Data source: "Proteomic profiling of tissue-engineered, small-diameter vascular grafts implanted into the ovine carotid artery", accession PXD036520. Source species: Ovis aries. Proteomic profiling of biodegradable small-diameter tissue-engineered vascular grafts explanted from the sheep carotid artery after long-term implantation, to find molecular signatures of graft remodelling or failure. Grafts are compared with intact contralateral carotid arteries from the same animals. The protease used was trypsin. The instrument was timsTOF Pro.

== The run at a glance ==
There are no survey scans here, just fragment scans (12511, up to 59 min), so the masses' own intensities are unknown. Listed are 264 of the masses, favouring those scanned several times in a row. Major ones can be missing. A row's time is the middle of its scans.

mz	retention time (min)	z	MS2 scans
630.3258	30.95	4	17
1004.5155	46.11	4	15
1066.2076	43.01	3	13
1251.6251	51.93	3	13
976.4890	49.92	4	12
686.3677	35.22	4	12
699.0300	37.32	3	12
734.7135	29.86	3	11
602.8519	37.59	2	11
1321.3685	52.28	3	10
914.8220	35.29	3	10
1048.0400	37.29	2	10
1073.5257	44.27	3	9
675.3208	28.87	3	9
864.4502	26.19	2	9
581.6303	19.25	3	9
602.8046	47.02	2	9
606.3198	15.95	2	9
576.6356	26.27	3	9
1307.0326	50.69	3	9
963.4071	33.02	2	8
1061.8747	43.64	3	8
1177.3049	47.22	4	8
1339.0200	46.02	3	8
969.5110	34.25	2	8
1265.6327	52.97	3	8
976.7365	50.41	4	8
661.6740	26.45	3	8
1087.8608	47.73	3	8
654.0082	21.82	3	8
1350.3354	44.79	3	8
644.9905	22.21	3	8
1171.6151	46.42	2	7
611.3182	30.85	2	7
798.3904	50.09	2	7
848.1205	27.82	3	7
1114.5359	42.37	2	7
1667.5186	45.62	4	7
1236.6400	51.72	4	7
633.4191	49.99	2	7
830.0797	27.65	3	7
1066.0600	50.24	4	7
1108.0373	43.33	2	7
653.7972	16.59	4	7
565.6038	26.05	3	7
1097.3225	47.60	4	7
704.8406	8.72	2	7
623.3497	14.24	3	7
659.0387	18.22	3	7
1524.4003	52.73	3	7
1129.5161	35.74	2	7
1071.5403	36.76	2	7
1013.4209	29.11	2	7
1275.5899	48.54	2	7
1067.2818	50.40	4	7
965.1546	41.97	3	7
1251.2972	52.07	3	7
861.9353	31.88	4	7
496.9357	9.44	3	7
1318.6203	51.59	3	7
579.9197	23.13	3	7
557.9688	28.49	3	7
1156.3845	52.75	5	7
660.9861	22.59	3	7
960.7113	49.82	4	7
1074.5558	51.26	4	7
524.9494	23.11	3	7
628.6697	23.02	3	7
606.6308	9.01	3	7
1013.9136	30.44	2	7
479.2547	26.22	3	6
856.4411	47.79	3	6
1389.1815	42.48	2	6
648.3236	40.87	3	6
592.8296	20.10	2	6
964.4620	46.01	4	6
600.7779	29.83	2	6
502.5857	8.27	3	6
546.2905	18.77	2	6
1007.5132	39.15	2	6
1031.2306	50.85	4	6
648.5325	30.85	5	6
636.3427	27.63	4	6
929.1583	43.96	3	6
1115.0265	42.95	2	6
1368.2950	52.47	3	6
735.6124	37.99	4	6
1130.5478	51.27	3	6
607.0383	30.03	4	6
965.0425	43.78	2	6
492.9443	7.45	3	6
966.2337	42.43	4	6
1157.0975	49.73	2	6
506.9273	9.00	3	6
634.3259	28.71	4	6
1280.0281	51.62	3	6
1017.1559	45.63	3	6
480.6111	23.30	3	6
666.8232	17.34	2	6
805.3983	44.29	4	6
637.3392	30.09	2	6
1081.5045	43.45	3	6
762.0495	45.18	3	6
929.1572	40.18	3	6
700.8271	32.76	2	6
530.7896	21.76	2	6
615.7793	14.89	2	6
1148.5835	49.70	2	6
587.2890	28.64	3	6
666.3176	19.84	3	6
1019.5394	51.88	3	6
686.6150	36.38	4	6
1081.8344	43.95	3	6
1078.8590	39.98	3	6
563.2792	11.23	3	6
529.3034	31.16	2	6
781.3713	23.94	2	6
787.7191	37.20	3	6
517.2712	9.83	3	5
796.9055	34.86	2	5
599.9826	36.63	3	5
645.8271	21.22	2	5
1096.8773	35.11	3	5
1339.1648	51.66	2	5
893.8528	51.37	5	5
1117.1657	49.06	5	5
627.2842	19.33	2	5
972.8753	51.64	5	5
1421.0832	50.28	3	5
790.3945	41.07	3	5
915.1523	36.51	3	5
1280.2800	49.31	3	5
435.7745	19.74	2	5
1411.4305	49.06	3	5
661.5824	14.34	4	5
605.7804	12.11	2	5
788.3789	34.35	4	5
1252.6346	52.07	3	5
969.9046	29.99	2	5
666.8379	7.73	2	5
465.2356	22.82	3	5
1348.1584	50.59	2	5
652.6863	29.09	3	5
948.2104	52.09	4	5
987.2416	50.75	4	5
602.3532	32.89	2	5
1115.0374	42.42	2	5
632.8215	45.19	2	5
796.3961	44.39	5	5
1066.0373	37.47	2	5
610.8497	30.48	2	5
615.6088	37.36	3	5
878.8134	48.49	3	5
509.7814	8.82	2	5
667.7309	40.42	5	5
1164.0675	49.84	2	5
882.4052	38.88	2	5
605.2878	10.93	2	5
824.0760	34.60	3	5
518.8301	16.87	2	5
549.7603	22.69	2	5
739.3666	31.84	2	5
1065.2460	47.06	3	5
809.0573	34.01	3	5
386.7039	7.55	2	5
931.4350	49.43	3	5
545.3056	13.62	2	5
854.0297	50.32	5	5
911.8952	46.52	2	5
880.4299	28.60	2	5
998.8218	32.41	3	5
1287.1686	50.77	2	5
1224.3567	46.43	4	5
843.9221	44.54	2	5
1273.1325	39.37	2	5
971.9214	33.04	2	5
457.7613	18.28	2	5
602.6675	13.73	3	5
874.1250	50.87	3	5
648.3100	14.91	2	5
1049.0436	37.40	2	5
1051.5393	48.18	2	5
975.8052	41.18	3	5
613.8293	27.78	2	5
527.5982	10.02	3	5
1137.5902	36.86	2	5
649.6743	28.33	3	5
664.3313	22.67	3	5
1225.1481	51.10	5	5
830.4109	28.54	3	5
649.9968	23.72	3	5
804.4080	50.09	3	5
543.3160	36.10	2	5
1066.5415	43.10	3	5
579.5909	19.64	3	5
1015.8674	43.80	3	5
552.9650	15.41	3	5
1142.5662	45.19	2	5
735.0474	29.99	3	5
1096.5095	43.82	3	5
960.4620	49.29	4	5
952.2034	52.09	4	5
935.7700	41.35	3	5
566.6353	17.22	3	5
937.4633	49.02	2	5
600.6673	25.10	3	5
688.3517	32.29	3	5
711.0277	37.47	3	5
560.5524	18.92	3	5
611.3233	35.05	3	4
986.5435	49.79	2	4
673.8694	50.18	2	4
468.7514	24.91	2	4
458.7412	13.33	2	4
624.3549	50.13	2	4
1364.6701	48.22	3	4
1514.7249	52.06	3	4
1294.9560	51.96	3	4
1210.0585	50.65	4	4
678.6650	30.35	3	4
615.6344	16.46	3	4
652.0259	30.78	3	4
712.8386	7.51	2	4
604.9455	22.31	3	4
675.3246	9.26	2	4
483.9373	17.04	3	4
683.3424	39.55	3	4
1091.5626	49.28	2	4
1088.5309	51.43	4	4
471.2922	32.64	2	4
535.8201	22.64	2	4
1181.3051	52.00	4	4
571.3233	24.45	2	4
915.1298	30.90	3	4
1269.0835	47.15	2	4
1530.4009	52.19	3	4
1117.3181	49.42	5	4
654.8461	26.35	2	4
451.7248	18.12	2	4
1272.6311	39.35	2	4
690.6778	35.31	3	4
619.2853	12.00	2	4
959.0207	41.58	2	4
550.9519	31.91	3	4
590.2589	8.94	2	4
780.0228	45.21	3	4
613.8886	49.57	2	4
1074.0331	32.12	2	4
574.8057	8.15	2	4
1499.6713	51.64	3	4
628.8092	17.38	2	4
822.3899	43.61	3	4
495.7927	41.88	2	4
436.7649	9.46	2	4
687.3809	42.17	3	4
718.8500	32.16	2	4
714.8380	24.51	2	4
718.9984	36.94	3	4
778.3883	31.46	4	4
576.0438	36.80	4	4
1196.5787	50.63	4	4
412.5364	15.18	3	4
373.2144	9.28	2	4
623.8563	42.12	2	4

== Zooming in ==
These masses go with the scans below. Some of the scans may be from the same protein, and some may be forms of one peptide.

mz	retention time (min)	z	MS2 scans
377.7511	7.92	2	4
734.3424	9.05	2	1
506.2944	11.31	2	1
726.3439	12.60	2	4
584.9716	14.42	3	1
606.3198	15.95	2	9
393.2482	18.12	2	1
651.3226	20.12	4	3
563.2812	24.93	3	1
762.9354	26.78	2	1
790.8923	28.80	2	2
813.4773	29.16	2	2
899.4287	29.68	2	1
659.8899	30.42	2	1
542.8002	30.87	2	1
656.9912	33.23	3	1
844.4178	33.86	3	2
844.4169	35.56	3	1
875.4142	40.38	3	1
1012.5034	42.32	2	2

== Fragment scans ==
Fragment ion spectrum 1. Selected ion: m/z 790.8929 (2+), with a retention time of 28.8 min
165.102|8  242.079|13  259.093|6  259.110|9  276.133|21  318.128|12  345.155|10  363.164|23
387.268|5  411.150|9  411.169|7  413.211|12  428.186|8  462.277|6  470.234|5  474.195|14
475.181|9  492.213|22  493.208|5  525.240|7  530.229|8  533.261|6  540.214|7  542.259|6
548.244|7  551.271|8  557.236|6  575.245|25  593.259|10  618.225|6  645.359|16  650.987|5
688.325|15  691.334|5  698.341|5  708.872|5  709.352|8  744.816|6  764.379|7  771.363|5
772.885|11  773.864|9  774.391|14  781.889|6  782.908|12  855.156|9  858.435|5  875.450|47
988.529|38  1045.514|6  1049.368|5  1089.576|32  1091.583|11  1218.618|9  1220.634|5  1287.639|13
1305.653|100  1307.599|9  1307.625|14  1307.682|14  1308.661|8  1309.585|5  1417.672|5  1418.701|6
Candidates:
1. FQSETITEEELVR | 0.99
Protein: Uncharacterized protein (LOC101114408, A0AC11D9C2)
Peak assignments: y3 = 387.268 | y5 = 645.359 | y6 = 774.391 | y7 = 875.450 | y8 = 988.529 | y9 = 1089.576 | y10 = 1218.618 | y11 = 1305.653 | b2 = 276.133 | b3 = 363.164 | b4 = 492.213 | b5 = 593.259 | b11 = 1307.599 | y7-NH3 = 858.435 | y11-H2O = 1287.639 | b2-NH3 = 259.110 | b3-H2O = 345.155 | b4-H2O = 474.195 | b4-NH3 = 475.181 | b5-H2O = 575.245 | b6-H2O = 688.325 | parent-H2O++ = 781.889 | EE internal = 259.093 | SET internal = 318.128

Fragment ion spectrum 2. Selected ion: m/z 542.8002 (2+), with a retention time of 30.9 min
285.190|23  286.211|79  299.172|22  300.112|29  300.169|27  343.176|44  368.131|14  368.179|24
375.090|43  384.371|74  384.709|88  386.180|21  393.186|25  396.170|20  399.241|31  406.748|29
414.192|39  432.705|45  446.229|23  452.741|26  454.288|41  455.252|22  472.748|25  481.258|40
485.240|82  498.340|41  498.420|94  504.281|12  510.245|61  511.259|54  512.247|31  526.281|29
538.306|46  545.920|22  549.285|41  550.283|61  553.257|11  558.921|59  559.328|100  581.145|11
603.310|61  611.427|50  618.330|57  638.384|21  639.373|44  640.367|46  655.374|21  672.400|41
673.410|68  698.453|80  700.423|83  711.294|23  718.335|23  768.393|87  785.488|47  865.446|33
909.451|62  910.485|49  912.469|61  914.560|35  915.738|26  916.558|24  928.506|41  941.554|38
Candidates:
1. C[Pyro-carbamidomethyl]RILLEAAR | 0.75
2. another sequence or form | 0.25
Protein: 4-trimethylaminobutyraldehyde dehydrogenase (JEQ12_001131, A0A836D8J5), if the peptide is right
Peak assignments: y4 = 446.229 | y5 = 559.328 | y6 = 672.400 | y7 = 785.488 | b2 = 300.112 | b4 = 526.281 | b5 = 639.373 | b6 = 768.393 | b6++ = 384.709 | b8 = 910.485 | y3-NH3 = 300.169 | y6-NH3 = 655.374 | b3-NH3 = 396.170

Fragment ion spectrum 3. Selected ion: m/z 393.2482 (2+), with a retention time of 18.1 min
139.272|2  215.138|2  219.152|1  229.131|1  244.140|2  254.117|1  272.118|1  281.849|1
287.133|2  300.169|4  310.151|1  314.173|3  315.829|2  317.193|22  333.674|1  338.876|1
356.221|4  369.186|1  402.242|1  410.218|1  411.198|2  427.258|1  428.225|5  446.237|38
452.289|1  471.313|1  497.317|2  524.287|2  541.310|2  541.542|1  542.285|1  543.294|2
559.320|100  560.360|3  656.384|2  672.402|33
Candidates:
1. ILLEAAR | 0.98
Protein: 4-trimethylaminobutyraldehyde dehydrogenase (JEQ12_001131, A0A836D8J5)
Peak assignments: y3 = 317.193 | y4 = 446.237 | y5 = 559.320 | y6 = 672.402 | y2-NH3 = 229.131 | y3-NH3 = 300.169 | y4-H2O = 428.225 | y5-H2O = 541.310 | y5-NH3 = 542.285 | LEA internal = 314.173 | LLE internal = 356.221 | LLEA internal = 427.258

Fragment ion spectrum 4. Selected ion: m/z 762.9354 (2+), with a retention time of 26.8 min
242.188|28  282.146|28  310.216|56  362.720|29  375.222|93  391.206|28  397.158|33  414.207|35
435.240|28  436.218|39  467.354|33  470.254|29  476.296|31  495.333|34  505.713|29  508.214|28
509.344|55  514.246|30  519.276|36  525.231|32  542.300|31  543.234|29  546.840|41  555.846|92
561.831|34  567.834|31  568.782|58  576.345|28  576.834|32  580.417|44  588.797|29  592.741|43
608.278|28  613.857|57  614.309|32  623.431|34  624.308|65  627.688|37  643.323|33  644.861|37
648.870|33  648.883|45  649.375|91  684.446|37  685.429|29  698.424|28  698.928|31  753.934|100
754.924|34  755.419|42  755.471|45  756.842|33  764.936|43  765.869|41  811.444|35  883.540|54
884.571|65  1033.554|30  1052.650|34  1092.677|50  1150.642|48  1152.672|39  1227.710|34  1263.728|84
Candidates:
1. EVADQVKAPLVLKD | 0.98
Protein: Parkinson disease protein 7 homolog (JEQ12_003743, A0A6P3E8Q6)
Peak assignments: y3 = 375.222 | y7 = 755.471 | y10++ = 555.846 | y12++ = 648.883 | y13++ = 698.424 | b5 = 543.234 | b11 = 1150.642 | b12 = 1263.728 | y10-H2O = 1092.677 | y10-H2O++ = 546.840 | b3-H2O = 282.146 | b5-H2O = 525.231 | b6-H2O = 624.308 | b10-H2O = 1033.554 | parent-H2O++ = 753.934 | y13++ iso1 = 698.928

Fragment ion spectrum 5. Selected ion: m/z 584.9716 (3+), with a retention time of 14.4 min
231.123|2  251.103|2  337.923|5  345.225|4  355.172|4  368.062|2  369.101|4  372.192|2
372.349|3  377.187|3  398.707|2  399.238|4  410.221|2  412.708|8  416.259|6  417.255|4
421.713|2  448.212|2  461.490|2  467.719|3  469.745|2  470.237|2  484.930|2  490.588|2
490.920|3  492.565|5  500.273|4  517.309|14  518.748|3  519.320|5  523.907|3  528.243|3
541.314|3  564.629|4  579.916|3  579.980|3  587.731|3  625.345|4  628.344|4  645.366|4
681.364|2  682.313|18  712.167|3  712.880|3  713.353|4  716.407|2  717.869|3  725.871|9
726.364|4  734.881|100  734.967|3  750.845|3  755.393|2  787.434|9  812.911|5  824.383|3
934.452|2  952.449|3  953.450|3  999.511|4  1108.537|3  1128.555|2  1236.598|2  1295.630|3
Candidates:
1. AGGVPSREPDAAQTAGLR | 0.99
Protein: Synaptopodin 2 (SYNPO2, A0AC11BI01)
Peak assignments: y3 = 345.225 | y4 = 416.259 | y5 = 517.309 | y6 = 645.366 | y7 = 716.407 | y8 = 787.434 | y10 = 999.511 | y10++ = 500.273 | y11 = 1128.555 | y14++ = 734.881 | y16++ = 812.911 | b7 = 625.345 | b12 = 1108.537 | b13 = 1236.598 | y4-NH3 = 399.238 | y6-NH3 = 628.344 | y14-H2O++ = 725.871 | y14-NH3++ = 726.364 | PSRE internal = 470.237 | PSREPD internal = 682.313

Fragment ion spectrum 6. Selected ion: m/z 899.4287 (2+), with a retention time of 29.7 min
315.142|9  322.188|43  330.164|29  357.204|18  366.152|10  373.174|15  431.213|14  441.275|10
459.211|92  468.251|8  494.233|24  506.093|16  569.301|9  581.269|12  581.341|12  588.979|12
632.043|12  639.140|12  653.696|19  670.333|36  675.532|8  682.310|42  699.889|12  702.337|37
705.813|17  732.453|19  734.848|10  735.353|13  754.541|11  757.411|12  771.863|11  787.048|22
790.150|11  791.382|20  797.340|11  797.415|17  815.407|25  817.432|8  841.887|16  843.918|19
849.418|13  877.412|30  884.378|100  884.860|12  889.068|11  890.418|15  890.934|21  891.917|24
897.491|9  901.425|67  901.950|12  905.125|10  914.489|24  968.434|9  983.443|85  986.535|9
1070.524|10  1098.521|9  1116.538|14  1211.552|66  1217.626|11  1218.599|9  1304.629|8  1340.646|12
Candidates:
1. TDLEKDIVSDTSGDFR | 0.99
Protein: Annexin A2 (ANXA2, A2SW69)
Peak assignments: y2 = 322.188 | y4 = 494.233 | y5 = 581.269 | y6 = 682.310 | y7 = 797.340 | y8 = 884.378 | y9 = 983.443 | y11 = 1211.552 | y12++ = 670.333 | y13++ = 734.848 | y14++ = 791.382 | b3 = 330.164 | b4 = 459.211 | b6 = 702.337 | b7 = 815.407 | b8 = 914.489 | b10 = 1116.538 | b12 = 1304.629 | b5-H2O = 569.301 | b7-H2O = 797.415 | b10-H2O = 1098.521 | a4 = 431.213 | parent-H2O++ = 890.418 | EKD internal = 373.174 | y13++ iso1 = 735.353

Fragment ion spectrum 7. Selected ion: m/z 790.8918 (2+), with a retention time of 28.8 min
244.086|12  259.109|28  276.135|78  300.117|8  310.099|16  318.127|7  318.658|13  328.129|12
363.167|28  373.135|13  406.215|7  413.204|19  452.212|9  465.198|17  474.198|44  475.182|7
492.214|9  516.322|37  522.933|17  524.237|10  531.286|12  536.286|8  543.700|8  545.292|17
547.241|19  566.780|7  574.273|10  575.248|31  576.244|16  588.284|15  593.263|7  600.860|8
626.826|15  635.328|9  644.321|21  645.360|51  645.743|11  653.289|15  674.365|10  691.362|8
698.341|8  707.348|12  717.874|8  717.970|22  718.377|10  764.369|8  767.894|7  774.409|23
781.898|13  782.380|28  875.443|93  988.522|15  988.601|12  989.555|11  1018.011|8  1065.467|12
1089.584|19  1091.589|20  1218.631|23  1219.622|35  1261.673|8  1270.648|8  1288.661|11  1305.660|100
The same precursor as scan 1 and at about the same time. Shared peaks include that scan's b5, y5, y6, y7, y8, y9, y10 and y11.
Candidates:
1. FQSETITEEELVR | 0.99
Protein: Uncharacterized protein (LOC101114408, A0AC11D9C2)
Peak assignments: y4 = 516.322 | y5 = 645.360 | y6 = 774.409 | y7 = 875.443 | y8 = 988.522 | y9 = 1089.584 | y9++ = 545.292 | y10 = 1218.631 | y11 = 1305.660 | b2 = 276.135 | b3 = 363.167 | b4 = 492.214 | b5 = 593.263 | b9 = 1065.467 | y9-H2O++ = 536.286 | y11-H2O++ = 644.321 | b2-NH3 = 259.109 | b4-H2O = 474.198 | b4-NH3 = 475.182 | b5-H2O = 575.248 | b5-NH3 = 576.244 | parent-H2O++ = 781.898 | parent-NH3++ = 782.380

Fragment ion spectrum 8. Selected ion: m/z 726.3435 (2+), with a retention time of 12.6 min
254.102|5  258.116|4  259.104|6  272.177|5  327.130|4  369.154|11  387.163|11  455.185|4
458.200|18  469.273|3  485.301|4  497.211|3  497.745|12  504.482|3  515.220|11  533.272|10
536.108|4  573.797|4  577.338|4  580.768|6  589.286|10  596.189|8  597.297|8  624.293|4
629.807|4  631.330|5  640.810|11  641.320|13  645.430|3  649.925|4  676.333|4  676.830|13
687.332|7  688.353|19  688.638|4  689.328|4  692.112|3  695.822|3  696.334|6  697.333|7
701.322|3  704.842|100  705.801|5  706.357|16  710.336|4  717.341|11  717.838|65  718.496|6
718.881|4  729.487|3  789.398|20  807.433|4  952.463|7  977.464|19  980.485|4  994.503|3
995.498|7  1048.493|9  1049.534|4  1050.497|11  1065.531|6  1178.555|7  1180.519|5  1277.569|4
Candidates:
1. [Carbamyl]-GASQAGMTGYGRPR | 0.90
Protein: Transgelin (JEQ12_005955, A0A6P3EA80)
Peak assignments: y2 = 272.177 | y4 = 485.301 | y9 = 994.503 | y9++ = 497.745 | y10 = 1065.531 | y10++ = 533.272 | y11++ = 597.297 | y12++ = 640.810 | y13++ = 676.333 | b3 = 259.104 | b4 = 387.163 | b5 = 458.200 | b6 = 515.220 | b12 = 1180.519 | b13 = 1277.569 | y5-NH3 = 631.330 | y6-NH3 = 688.353 | y7-NH3 = 789.398 | y9-NH3 = 977.464 | y10-NH3 = 1048.493 | b4-H2O = 369.154 | b6-H2O = 497.211 | parent-H2O++ = 717.341 | parent-NH3++ = 717.838

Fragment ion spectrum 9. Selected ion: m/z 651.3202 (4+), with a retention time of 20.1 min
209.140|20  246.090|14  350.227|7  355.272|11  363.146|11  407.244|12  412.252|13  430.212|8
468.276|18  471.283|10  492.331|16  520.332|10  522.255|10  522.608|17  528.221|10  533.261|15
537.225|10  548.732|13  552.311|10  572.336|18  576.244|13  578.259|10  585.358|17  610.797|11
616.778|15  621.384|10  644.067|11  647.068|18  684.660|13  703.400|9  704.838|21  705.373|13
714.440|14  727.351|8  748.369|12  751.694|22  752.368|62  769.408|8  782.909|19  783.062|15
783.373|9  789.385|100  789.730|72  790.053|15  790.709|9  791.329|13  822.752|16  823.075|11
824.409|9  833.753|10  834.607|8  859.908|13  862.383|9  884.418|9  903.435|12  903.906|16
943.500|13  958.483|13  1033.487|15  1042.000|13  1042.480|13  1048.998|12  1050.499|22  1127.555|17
Candidates: no peptide assigned

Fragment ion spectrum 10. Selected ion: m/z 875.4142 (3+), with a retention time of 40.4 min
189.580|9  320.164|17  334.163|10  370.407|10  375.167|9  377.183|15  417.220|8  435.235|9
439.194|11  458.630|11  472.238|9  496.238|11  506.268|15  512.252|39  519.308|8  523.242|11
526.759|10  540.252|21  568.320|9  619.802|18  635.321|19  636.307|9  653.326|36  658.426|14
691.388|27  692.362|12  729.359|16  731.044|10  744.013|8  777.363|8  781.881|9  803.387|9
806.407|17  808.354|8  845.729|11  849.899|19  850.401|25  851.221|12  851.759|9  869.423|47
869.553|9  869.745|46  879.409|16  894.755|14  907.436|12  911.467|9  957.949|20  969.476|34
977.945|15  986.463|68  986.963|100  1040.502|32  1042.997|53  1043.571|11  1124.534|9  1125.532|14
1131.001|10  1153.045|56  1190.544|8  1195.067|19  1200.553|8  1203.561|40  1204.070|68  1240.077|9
Candidates:
1. AFTGYLGTDQSKWEAYDATC[Carbamidomethyl]LVK | 0.99
Protein: Esterase D (ESD, A0AC11CV93)
Peak assignments: y6 = 691.388 | y7 = 806.407 | y8 = 969.476 | y9 = 1040.502 | y14++ = 849.899 | y15++ = 907.436 | y16++ = 957.949 | y17++ = 986.463 | y18++ = 1042.997 | y19++ = 1124.534 | y20++ = 1153.045 | y21++ = 1203.561 | b3 = 320.164 | b4 = 377.183 | b5 = 540.252 | b6 = 653.326 | b12++ = 635.321 | y9-NH3++ = 512.252 | y13-NH3++ = 777.363 | y17-NH3++ = 977.945 | y21-NH3++ = 1195.067 | parent-H2O+++ = 869.423 | parent-NH3+++ = 869.745 | TC[Carbamidomethyl]L internal = 375.167 | y14++ iso1 = 850.401 | y17++ iso1 = 986.963 | y21++ iso1 = 1204.070

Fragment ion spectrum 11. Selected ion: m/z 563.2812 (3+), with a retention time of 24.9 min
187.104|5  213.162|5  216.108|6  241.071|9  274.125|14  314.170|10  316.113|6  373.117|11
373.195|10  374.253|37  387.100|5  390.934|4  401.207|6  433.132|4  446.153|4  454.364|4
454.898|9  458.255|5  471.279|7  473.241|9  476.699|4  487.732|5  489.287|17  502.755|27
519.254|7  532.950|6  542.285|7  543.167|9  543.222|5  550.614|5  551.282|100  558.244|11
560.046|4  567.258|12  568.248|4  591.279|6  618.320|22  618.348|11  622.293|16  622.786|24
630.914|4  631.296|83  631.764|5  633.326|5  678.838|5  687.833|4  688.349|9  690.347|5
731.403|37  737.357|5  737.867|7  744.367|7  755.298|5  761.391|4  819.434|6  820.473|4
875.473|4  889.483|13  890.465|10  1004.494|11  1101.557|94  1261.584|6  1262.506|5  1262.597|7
Candidates:
1. DVVIC[Carbamidomethyl]PDASLEDARK | 0.99
Protein: Parkinson disease protein 7 homolog (JEQ12_003743, A0A6P3E8Q6)
Peak assignments: y3 = 374.253 | y4 = 489.287 | y5 = 618.320 | y6 = 731.403 | y8 = 889.483 | y9 = 1004.494 | y9++ = 502.755 | y10 = 1101.557 | y10++ = 551.282 | y11 = 1261.584 | y11++ = 631.296 | y12++ = 687.833 | b3 = 314.170 | y7-NH3++ = 401.207 | y10-H2O++ = 542.285 | y11-H2O++ = 622.293 | y11-NH3++ = 622.786 | y12-H2O++ = 678.838 | VI internal = 213.162 | EDA internal = 316.113 | C[Carbamidomethyl]PD internal = 373.117 | y11 iso1 = 1262.597

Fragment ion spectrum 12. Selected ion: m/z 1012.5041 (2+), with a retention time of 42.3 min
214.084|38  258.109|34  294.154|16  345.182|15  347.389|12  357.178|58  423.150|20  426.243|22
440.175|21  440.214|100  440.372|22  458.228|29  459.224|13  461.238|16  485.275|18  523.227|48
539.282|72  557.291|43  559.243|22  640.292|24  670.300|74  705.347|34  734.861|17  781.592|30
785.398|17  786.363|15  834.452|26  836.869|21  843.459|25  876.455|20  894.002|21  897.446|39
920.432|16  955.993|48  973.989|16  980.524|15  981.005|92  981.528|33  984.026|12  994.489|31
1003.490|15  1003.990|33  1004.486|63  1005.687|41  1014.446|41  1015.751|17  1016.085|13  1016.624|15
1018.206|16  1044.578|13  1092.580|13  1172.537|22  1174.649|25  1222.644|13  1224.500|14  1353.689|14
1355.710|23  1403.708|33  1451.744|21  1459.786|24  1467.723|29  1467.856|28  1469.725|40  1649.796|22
Candidates:
1. [Acetyl]-ASGVTVNDEVIKVFNDM[Oxidation]K | 0.99
Protein: Bromodomain adjacent to zinc finger domain protein 1A (JEQ12_007918, A0A835ZWZ5)
Peak assignments: y2 = 294.154 | y4 = 523.227 | y5 = 670.300 | y7 = 897.446 | y11 = 1353.689 | y12 = 1467.723 | y17++ = 955.993 | b3 = 258.109 | b4 = 357.178 | b5 = 458.228 | b6 = 557.291 | b8 = 786.363 | y3-CH4SO = 345.182 | y4-CH4SO = 459.224 | y9-NH3 = 1092.580 | y10-CH4SO = 1174.649 | y14-H2O = 1649.796 | b5-H2O = 440.214 | b6-H2O = 539.282 | parent-H2O++ = 1003.490 | parent-NH3++ = 1003.990 | parent-NH3++ iso1 = 1004.486

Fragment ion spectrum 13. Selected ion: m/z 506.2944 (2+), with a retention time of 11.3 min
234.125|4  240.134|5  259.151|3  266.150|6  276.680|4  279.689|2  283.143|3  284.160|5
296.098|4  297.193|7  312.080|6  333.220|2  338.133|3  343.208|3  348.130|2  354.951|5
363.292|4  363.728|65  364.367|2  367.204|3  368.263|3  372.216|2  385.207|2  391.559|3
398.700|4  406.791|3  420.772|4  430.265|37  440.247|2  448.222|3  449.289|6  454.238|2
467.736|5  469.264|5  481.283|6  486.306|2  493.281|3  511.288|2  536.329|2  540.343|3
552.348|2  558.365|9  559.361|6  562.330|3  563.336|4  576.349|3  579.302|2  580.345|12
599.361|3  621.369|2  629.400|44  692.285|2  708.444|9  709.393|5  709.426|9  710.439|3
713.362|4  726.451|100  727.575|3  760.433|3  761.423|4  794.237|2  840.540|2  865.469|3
Candidates:
1. DGLPAKPSVK | 0.99
Protein: Synaptopodin 2 (SYNPO2, A0AC11BI01)
Peak assignments: y3 = 333.220 | y4 = 430.265 | y5 = 558.365 | y5++ = 279.689 | y6 = 629.400 | y7 = 726.451 | y7++ = 363.728 | b5 = 454.238 | b9 = 865.469 | y5-H2O = 540.343 | y7-H2O = 708.444 | y7-NH3 = 709.426 | PSV-H2O internal = 266.150 | PSV internal = 284.160 | PAK internal = 297.193 | PAKPSV internal = 580.345

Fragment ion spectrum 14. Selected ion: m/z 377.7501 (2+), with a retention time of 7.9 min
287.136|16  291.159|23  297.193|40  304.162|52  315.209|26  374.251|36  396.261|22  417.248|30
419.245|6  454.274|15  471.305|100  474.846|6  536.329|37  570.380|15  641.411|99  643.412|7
Candidates:
1. IAVPAKR | 0.99
Protein: Synaptopodin 2 (SYNPO2, A0AC11BI01)
Peak assignments: y3 = 374.251 | y4 = 471.305 | y5 = 570.380 | y6 = 641.411 | y4-NH3 = 454.274 | PAK internal = 297.193 | VPAK internal = 396.261

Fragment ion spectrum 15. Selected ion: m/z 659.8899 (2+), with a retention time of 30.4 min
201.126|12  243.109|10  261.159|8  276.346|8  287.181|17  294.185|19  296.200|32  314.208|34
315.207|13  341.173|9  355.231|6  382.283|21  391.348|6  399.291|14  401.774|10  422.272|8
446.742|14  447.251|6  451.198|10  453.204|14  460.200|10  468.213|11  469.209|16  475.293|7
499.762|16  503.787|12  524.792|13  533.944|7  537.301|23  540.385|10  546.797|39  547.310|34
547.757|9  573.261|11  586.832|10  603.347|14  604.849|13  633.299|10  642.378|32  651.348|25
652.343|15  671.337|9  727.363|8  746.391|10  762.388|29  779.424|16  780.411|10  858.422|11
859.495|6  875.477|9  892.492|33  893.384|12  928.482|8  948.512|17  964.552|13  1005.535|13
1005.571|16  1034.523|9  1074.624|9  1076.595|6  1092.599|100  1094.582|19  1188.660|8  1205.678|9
Candidates:
1. LLSLLQNDKFK | 0.99
Protein: Sepiapterin reductase (SPR, A0AC11B7K8)
Peak assignments: y2 = 294.185 | y3 = 422.272 | y4 = 537.301 | y5 = 651.348 | y7 = 892.492 | y7++ = 446.742 | y8 = 1005.571 | y9 = 1092.599 | y9++ = 546.797 | y10 = 1205.678 | y10++ = 603.347 | b3 = 314.208 | b5 = 540.385 | b10++ = 586.832 | y6-NH3 = 762.388 | y7-NH3 = 875.477 | y10-NH3 = 1188.660 | b3-H2O = 296.200 | QN internal = 243.109 | LLQ internal = 355.231

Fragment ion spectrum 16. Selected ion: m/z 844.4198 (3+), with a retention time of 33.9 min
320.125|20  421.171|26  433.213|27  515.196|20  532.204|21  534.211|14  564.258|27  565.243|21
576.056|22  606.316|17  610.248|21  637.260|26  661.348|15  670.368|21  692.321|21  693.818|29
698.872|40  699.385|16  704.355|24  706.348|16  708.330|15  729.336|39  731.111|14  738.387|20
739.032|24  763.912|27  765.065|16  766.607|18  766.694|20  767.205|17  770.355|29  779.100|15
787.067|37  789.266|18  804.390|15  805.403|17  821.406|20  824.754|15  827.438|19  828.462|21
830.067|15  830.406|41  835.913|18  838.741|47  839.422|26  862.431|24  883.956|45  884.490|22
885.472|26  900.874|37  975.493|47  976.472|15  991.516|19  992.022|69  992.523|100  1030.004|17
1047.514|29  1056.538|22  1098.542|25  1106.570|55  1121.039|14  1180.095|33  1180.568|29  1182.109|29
Candidates:
1. [Carbamyl]-EFTESQLQEGKHVIGLQMGSNR | 0.90
Protein: Transgelin (JEQ12_005955, A0A6P3EA80)
Peak assignments: y4 = 433.213 | y5 = 564.258 | y6 = 692.321 | y7 = 805.403 | y8 = 862.431 | y9 = 975.493 | y11++ = 606.316 | y12++ = 670.368 | y13++ = 698.872 | y15++ = 827.438 | y16++ = 883.956 | y18++ = 991.516 | y20++ = 1106.570 | y21++ = 1180.095 | y21+++ = 787.067 | b2 = 320.125 | b3 = 421.171 | b12++ = 729.336 | y19-NH3++ = 1047.514 | b4-H2O = 532.204 | b13-NH3++ = 770.355 | parent-NH3+++ = 838.741

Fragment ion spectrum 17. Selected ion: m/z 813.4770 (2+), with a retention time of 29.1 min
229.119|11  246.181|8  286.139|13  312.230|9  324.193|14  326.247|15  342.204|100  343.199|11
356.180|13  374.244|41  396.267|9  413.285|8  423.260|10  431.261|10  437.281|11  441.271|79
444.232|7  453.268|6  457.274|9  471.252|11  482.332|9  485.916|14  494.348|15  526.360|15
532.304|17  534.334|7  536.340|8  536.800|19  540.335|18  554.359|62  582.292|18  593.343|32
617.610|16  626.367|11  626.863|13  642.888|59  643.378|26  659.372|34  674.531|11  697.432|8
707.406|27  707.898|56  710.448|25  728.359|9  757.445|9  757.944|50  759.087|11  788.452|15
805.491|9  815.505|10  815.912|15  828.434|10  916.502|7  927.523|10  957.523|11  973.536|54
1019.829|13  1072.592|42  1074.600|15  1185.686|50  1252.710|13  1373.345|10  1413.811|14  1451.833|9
Candidates:
1. IVEVLVGKEVADQVK | 0.99
Protein: Parkinson disease protein 7 homolog (JEQ12_003743, A0A6P3E8Q6)
Peak assignments: y2 = 246.181 | y3 = 374.244 | y6 = 659.372 | y8 = 916.502 | y9 = 973.536 | y10 = 1072.592 | y10++ = 536.800 | y11 = 1185.686 | y11++ = 593.343 | y12++ = 642.888 | y13 = 1413.811 | y13++ = 707.406 | b3 = 342.204 | b4 = 441.271 | b5 = 554.359 | b7 = 710.448 | b12 = 1252.710 | b12++ = 626.863 | y4-H2O = 471.252 | b3-H2O = 324.193 | b4-H2O = 423.260 | b5-H2O = 536.340 | a5 = 526.360 | VE internal = 229.119 | VAD internal = 286.139 | VLV internal = 312.230

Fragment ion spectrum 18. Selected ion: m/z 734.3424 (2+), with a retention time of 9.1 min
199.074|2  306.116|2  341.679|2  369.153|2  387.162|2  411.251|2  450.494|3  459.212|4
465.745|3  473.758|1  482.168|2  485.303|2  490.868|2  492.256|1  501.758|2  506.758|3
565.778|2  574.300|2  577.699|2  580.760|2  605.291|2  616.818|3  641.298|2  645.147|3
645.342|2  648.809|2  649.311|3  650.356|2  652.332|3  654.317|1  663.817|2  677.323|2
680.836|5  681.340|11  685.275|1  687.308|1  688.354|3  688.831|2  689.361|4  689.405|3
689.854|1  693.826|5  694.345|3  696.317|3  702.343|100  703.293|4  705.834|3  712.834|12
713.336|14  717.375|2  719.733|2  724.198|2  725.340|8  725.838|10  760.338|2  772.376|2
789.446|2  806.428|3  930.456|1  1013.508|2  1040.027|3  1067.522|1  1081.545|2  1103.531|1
Candidates:
1. [Carbamyl]-GASQAGM[Oxidation]TGYGRPR | 0.35
2. another sequence or form | 0.65
Protein: Transgelin (JEQ12_005955, A0A6P3EA80), if the peptide is right
Peak assignments: y7 = 806.428 | y11++ = 605.291 | y12++ = 648.809 | b4 = 387.162 | y3-NH3 = 411.251 | y6-NH3 = 688.354 | b4-H2O = 369.153 | parent-CH4SO++ = 702.343 | parent-H2O++ = 725.340 | y12++ iso1 = 649.311 | parent-H2O++ iso1 = 725.838

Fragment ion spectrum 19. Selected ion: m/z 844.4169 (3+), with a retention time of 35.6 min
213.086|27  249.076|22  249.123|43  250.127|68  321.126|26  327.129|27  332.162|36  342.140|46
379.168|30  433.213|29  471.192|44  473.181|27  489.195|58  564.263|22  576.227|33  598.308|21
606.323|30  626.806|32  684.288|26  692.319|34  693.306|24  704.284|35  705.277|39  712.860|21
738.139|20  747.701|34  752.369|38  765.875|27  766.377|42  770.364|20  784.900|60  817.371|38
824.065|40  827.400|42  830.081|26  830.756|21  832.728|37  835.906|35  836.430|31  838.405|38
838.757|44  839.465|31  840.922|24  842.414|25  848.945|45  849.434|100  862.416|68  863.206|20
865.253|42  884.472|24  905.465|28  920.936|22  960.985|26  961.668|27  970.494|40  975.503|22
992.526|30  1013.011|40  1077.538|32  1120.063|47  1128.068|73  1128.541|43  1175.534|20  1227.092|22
Same precursor as scan 16, but 2 min later. A modification may sit on another residue here, which would move the fragments between the two sites. Shared peaks include scan 16's y4, y5, y6, y8, y9 and y11++.
Candidates:
1. EFTESQLQEGK[Carbamyl]HVIGLQMGSNR | 0.80
2. another sequence or form | 0.20
Protein: Transgelin (JEQ12_005955, A0A6P3EA80), if the peptide is right
Peak assignments: y4 = 433.213 | y5 = 564.263 | y6 = 692.319 | y8 = 862.416 | y9 = 975.503 | y11++ = 606.323 | y14++ = 784.900 | y15++ = 848.945 | y16++ = 905.465 | y18++ = 1013.011 | y19++ = 1077.538 | y20++ = 1128.068 | y17-NH3++ = 960.985 | b4-H2O = 489.195 | b5-H2O = 576.227 | b6-H2O = 704.284 | b6-NH3 = 705.277 | b7-H2O = 817.371 | b13-NH3++ = 770.364 | a2 = 249.123 | parent-H2O+++ = 838.405

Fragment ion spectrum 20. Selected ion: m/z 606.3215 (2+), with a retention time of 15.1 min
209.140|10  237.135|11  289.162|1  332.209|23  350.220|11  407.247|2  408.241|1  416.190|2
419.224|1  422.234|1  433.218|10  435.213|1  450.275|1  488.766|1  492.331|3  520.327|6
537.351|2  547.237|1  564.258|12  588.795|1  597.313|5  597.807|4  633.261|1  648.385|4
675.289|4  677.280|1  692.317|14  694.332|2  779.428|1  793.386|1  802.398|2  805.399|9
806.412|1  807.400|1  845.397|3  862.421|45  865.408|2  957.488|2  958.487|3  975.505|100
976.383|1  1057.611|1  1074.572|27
Against scan 16, the neutral mass is about 1319.61 Da lighter. Recurring here: that scan's y4, y5, y6, y7, y8 and y9.
Candidates:
1. HVIGLQMGSNR | 0.99
Protein: Transgelin (JEQ12_005955, A0A6P3EA80)
Peak assignments: y2 = 289.162 | y4 = 433.218 | y5 = 564.258 | y6 = 692.317 | y7 = 805.399 | y8 = 862.421 | y9 = 975.505 | y10 = 1074.572 | b2 = 237.135 | b3 = 350.220 | b4 = 407.247 | b5 = 520.327 | b6 = 648.385 | b7 = 779.428 | y4-NH3 = 416.190 | y5-NH3 = 547.237 | y6-NH3 = 675.289 | y8-NH3 = 845.397 | y9-H2O = 957.488 | y9-NH3 = 958.487 | b3-H2O = 332.209 | a2 = 209.140 | a5 = 492.331 | parent-H2O++ = 597.313 | parent-NH3++ = 597.807

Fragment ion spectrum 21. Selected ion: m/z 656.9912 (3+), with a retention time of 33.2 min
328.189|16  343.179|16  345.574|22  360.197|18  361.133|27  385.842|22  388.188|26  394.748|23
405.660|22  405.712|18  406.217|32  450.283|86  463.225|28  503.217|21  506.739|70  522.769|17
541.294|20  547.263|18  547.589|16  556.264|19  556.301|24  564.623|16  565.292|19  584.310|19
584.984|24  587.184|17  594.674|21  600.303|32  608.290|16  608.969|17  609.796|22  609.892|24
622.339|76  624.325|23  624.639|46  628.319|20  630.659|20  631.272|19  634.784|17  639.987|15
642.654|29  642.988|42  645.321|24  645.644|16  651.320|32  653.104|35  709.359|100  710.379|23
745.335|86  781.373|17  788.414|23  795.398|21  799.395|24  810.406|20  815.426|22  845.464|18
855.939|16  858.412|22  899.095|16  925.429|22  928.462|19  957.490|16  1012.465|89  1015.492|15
Candidates:
1. [Carbamyl]-TDLEKDIVSDTSGDFRK | 0.80
2. another sequence or form | 0.20
Protein: Annexin A2 (ANXA2, A2SW69), if the peptide is right
Peak assignments: y3 = 450.283 | y5 = 622.339 | y6 = 709.359 | y7 = 810.406 | y7++ = 405.712 | y8 = 925.429 | y8++ = 463.225 | y9 = 1012.465 | y9++ = 506.739 | y10++ = 556.264 | y16+++ = 608.969 | b6 = 745.335 | b7 = 858.412 | b8 = 957.490 | b9++ = 522.769 | y10-H2O++ = 547.263 | parent-NH3+++ = 651.320 | DIV internal = 328.189 | DTSG internal = 361.133

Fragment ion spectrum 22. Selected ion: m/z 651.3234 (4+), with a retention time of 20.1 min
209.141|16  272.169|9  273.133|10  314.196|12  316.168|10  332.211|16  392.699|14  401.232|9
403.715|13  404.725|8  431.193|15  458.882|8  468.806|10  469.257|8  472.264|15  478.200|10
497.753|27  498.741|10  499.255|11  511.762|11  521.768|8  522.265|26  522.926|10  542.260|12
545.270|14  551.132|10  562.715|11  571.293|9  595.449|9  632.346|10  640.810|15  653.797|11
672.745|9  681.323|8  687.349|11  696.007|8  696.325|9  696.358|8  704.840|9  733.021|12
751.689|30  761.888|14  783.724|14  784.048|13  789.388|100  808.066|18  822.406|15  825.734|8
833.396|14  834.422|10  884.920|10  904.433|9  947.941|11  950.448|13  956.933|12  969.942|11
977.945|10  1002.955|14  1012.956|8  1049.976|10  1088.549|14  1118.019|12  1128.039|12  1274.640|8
Relative to scan 8, this peptide measures about 1150.59 Da heavier. Shared peaks include that scan's y2, y9++ and y12++.
Candidates:
1. HVIGLQMGSN[Deamidated]RGASQAGMTGYGRPR | 0.70
2. HVIGLQ[Deamidated]MGSNRGASQAGMTGYGRPR | 0.05
3. another sequence or form | 0.25
These differ only in where the modification sits.
Protein: Transgelin (JEQ12_005955, A0A6P3EA80), if the peptide is right
Peak assignments (best match): y2 = 272.169 | y7++ = 403.715 | y9++ = 497.753 | y12++ = 640.810 | y14++ = 704.840 | y15+++ = 522.265 | y19++ = 977.945 | y22+++ = 751.689 | y23+++ = 789.388 | y24+++ = 822.406 | b17++ = 833.396 | y5-NH3++ = 316.168 | y14-NH3++ = 696.325 | y22-H2O++ = 1118.019 | b3-H2O = 332.211 | b14-H2O++ = 696.358 | a2 = 209.141

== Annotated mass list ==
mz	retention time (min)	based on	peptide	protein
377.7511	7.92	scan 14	IAVPAKR	SYNPO2
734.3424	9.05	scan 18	[Carbamyl]-GASQAGM[Oxidation]TGYGRPR (only a guess)	Transgelin (A0A6P3EA80), if the peptide is right
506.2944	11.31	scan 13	DGLPAKPSVK	SYNPO2
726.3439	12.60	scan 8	[Carbamyl]-GASQAGMTGYGRPR	Transgelin (A0A6P3EA80)
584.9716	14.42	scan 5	AGGVPSREPDAAQTAGLR	SYNPO2
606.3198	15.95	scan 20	HVIGLQMGSNR	Transgelin (A0A6P3EA80)
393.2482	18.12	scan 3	ILLEAAR	4-trimethylaminobutyraldehyde dehydrogenase (A0A836D8J5)
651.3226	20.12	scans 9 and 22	HVIGLQMGSN[Deamidated]RGASQAGMTGYGRPR (uncertain)	Transgelin (A0A6P3EA80), if the peptide is right
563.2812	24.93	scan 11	DVVIC[Carbamidomethyl]PDASLEDARK	Parkinson disease protein 7 homolog (A0A6P3E8Q6)
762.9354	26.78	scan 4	EVADQVKAPLVLKD	Parkinson disease protein 7 homolog (A0A6P3E8Q6)
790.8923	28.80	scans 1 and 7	FQSETITEEELVR	Uncharacterized protein (A0AC11D9C2)
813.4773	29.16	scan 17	IVEVLVGKEVADQVK	Parkinson disease protein 7 homolog (A0A6P3E8Q6)
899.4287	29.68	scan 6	TDLEKDIVSDTSGDFR	ANXA2
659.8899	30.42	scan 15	LLSLLQNDKFK	SPR
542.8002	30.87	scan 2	C[Pyro-carbamidomethyl]RILLEAAR (uncertain)	4-trimethylaminobutyraldehyde dehydrogenase (A0A836D8J5), if the peptide is right
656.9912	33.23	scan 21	[Carbamyl]-TDLEKDIVSDTSGDFRK (uncertain)	ANXA2, if the peptide is right
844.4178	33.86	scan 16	[Carbamyl]-EFTESQLQEGKHVIGLQMGSNR	Transgelin (A0A6P3EA80)
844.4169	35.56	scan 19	EFTESQLQEGK[Carbamyl]HVIGLQMGSNR (uncertain)	Transgelin (A0A6P3EA80), if the peptide is right
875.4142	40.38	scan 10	AFTGYLGTDQSKWEAYDATC[Carbamidomethyl]LVK	ESD
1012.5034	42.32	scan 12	[Acetyl]-ASGVTVNDEVIKVFNDM[Oxidation]K	Bromodomain adjacent to zinc finger domain protein 1A (A0A835ZWZ5)

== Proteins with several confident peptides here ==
- Scans 4, 11 and 17: 3 peptides of Parkinson disease protein 7 homolog (JEQ12_003743, A0A6P3E8Q6). These scans cover residues 49-63 and 168-189 of its 189 residues.
- Scans 5, 13 and 14: 3 peptides of Synaptopodin 2 (SYNPO2, A0AC11BI01). These scans cover residues 511-528, 671-677 and 983-992 of its 1259 residues.
- Scans 8, 16 and 20: 3 peptides of Transgelin (JEQ12_005955, A0A6P3EA80). These scans cover residues 162-197 of its 201 residues. Scans 18, 19 and 22 may belong here too.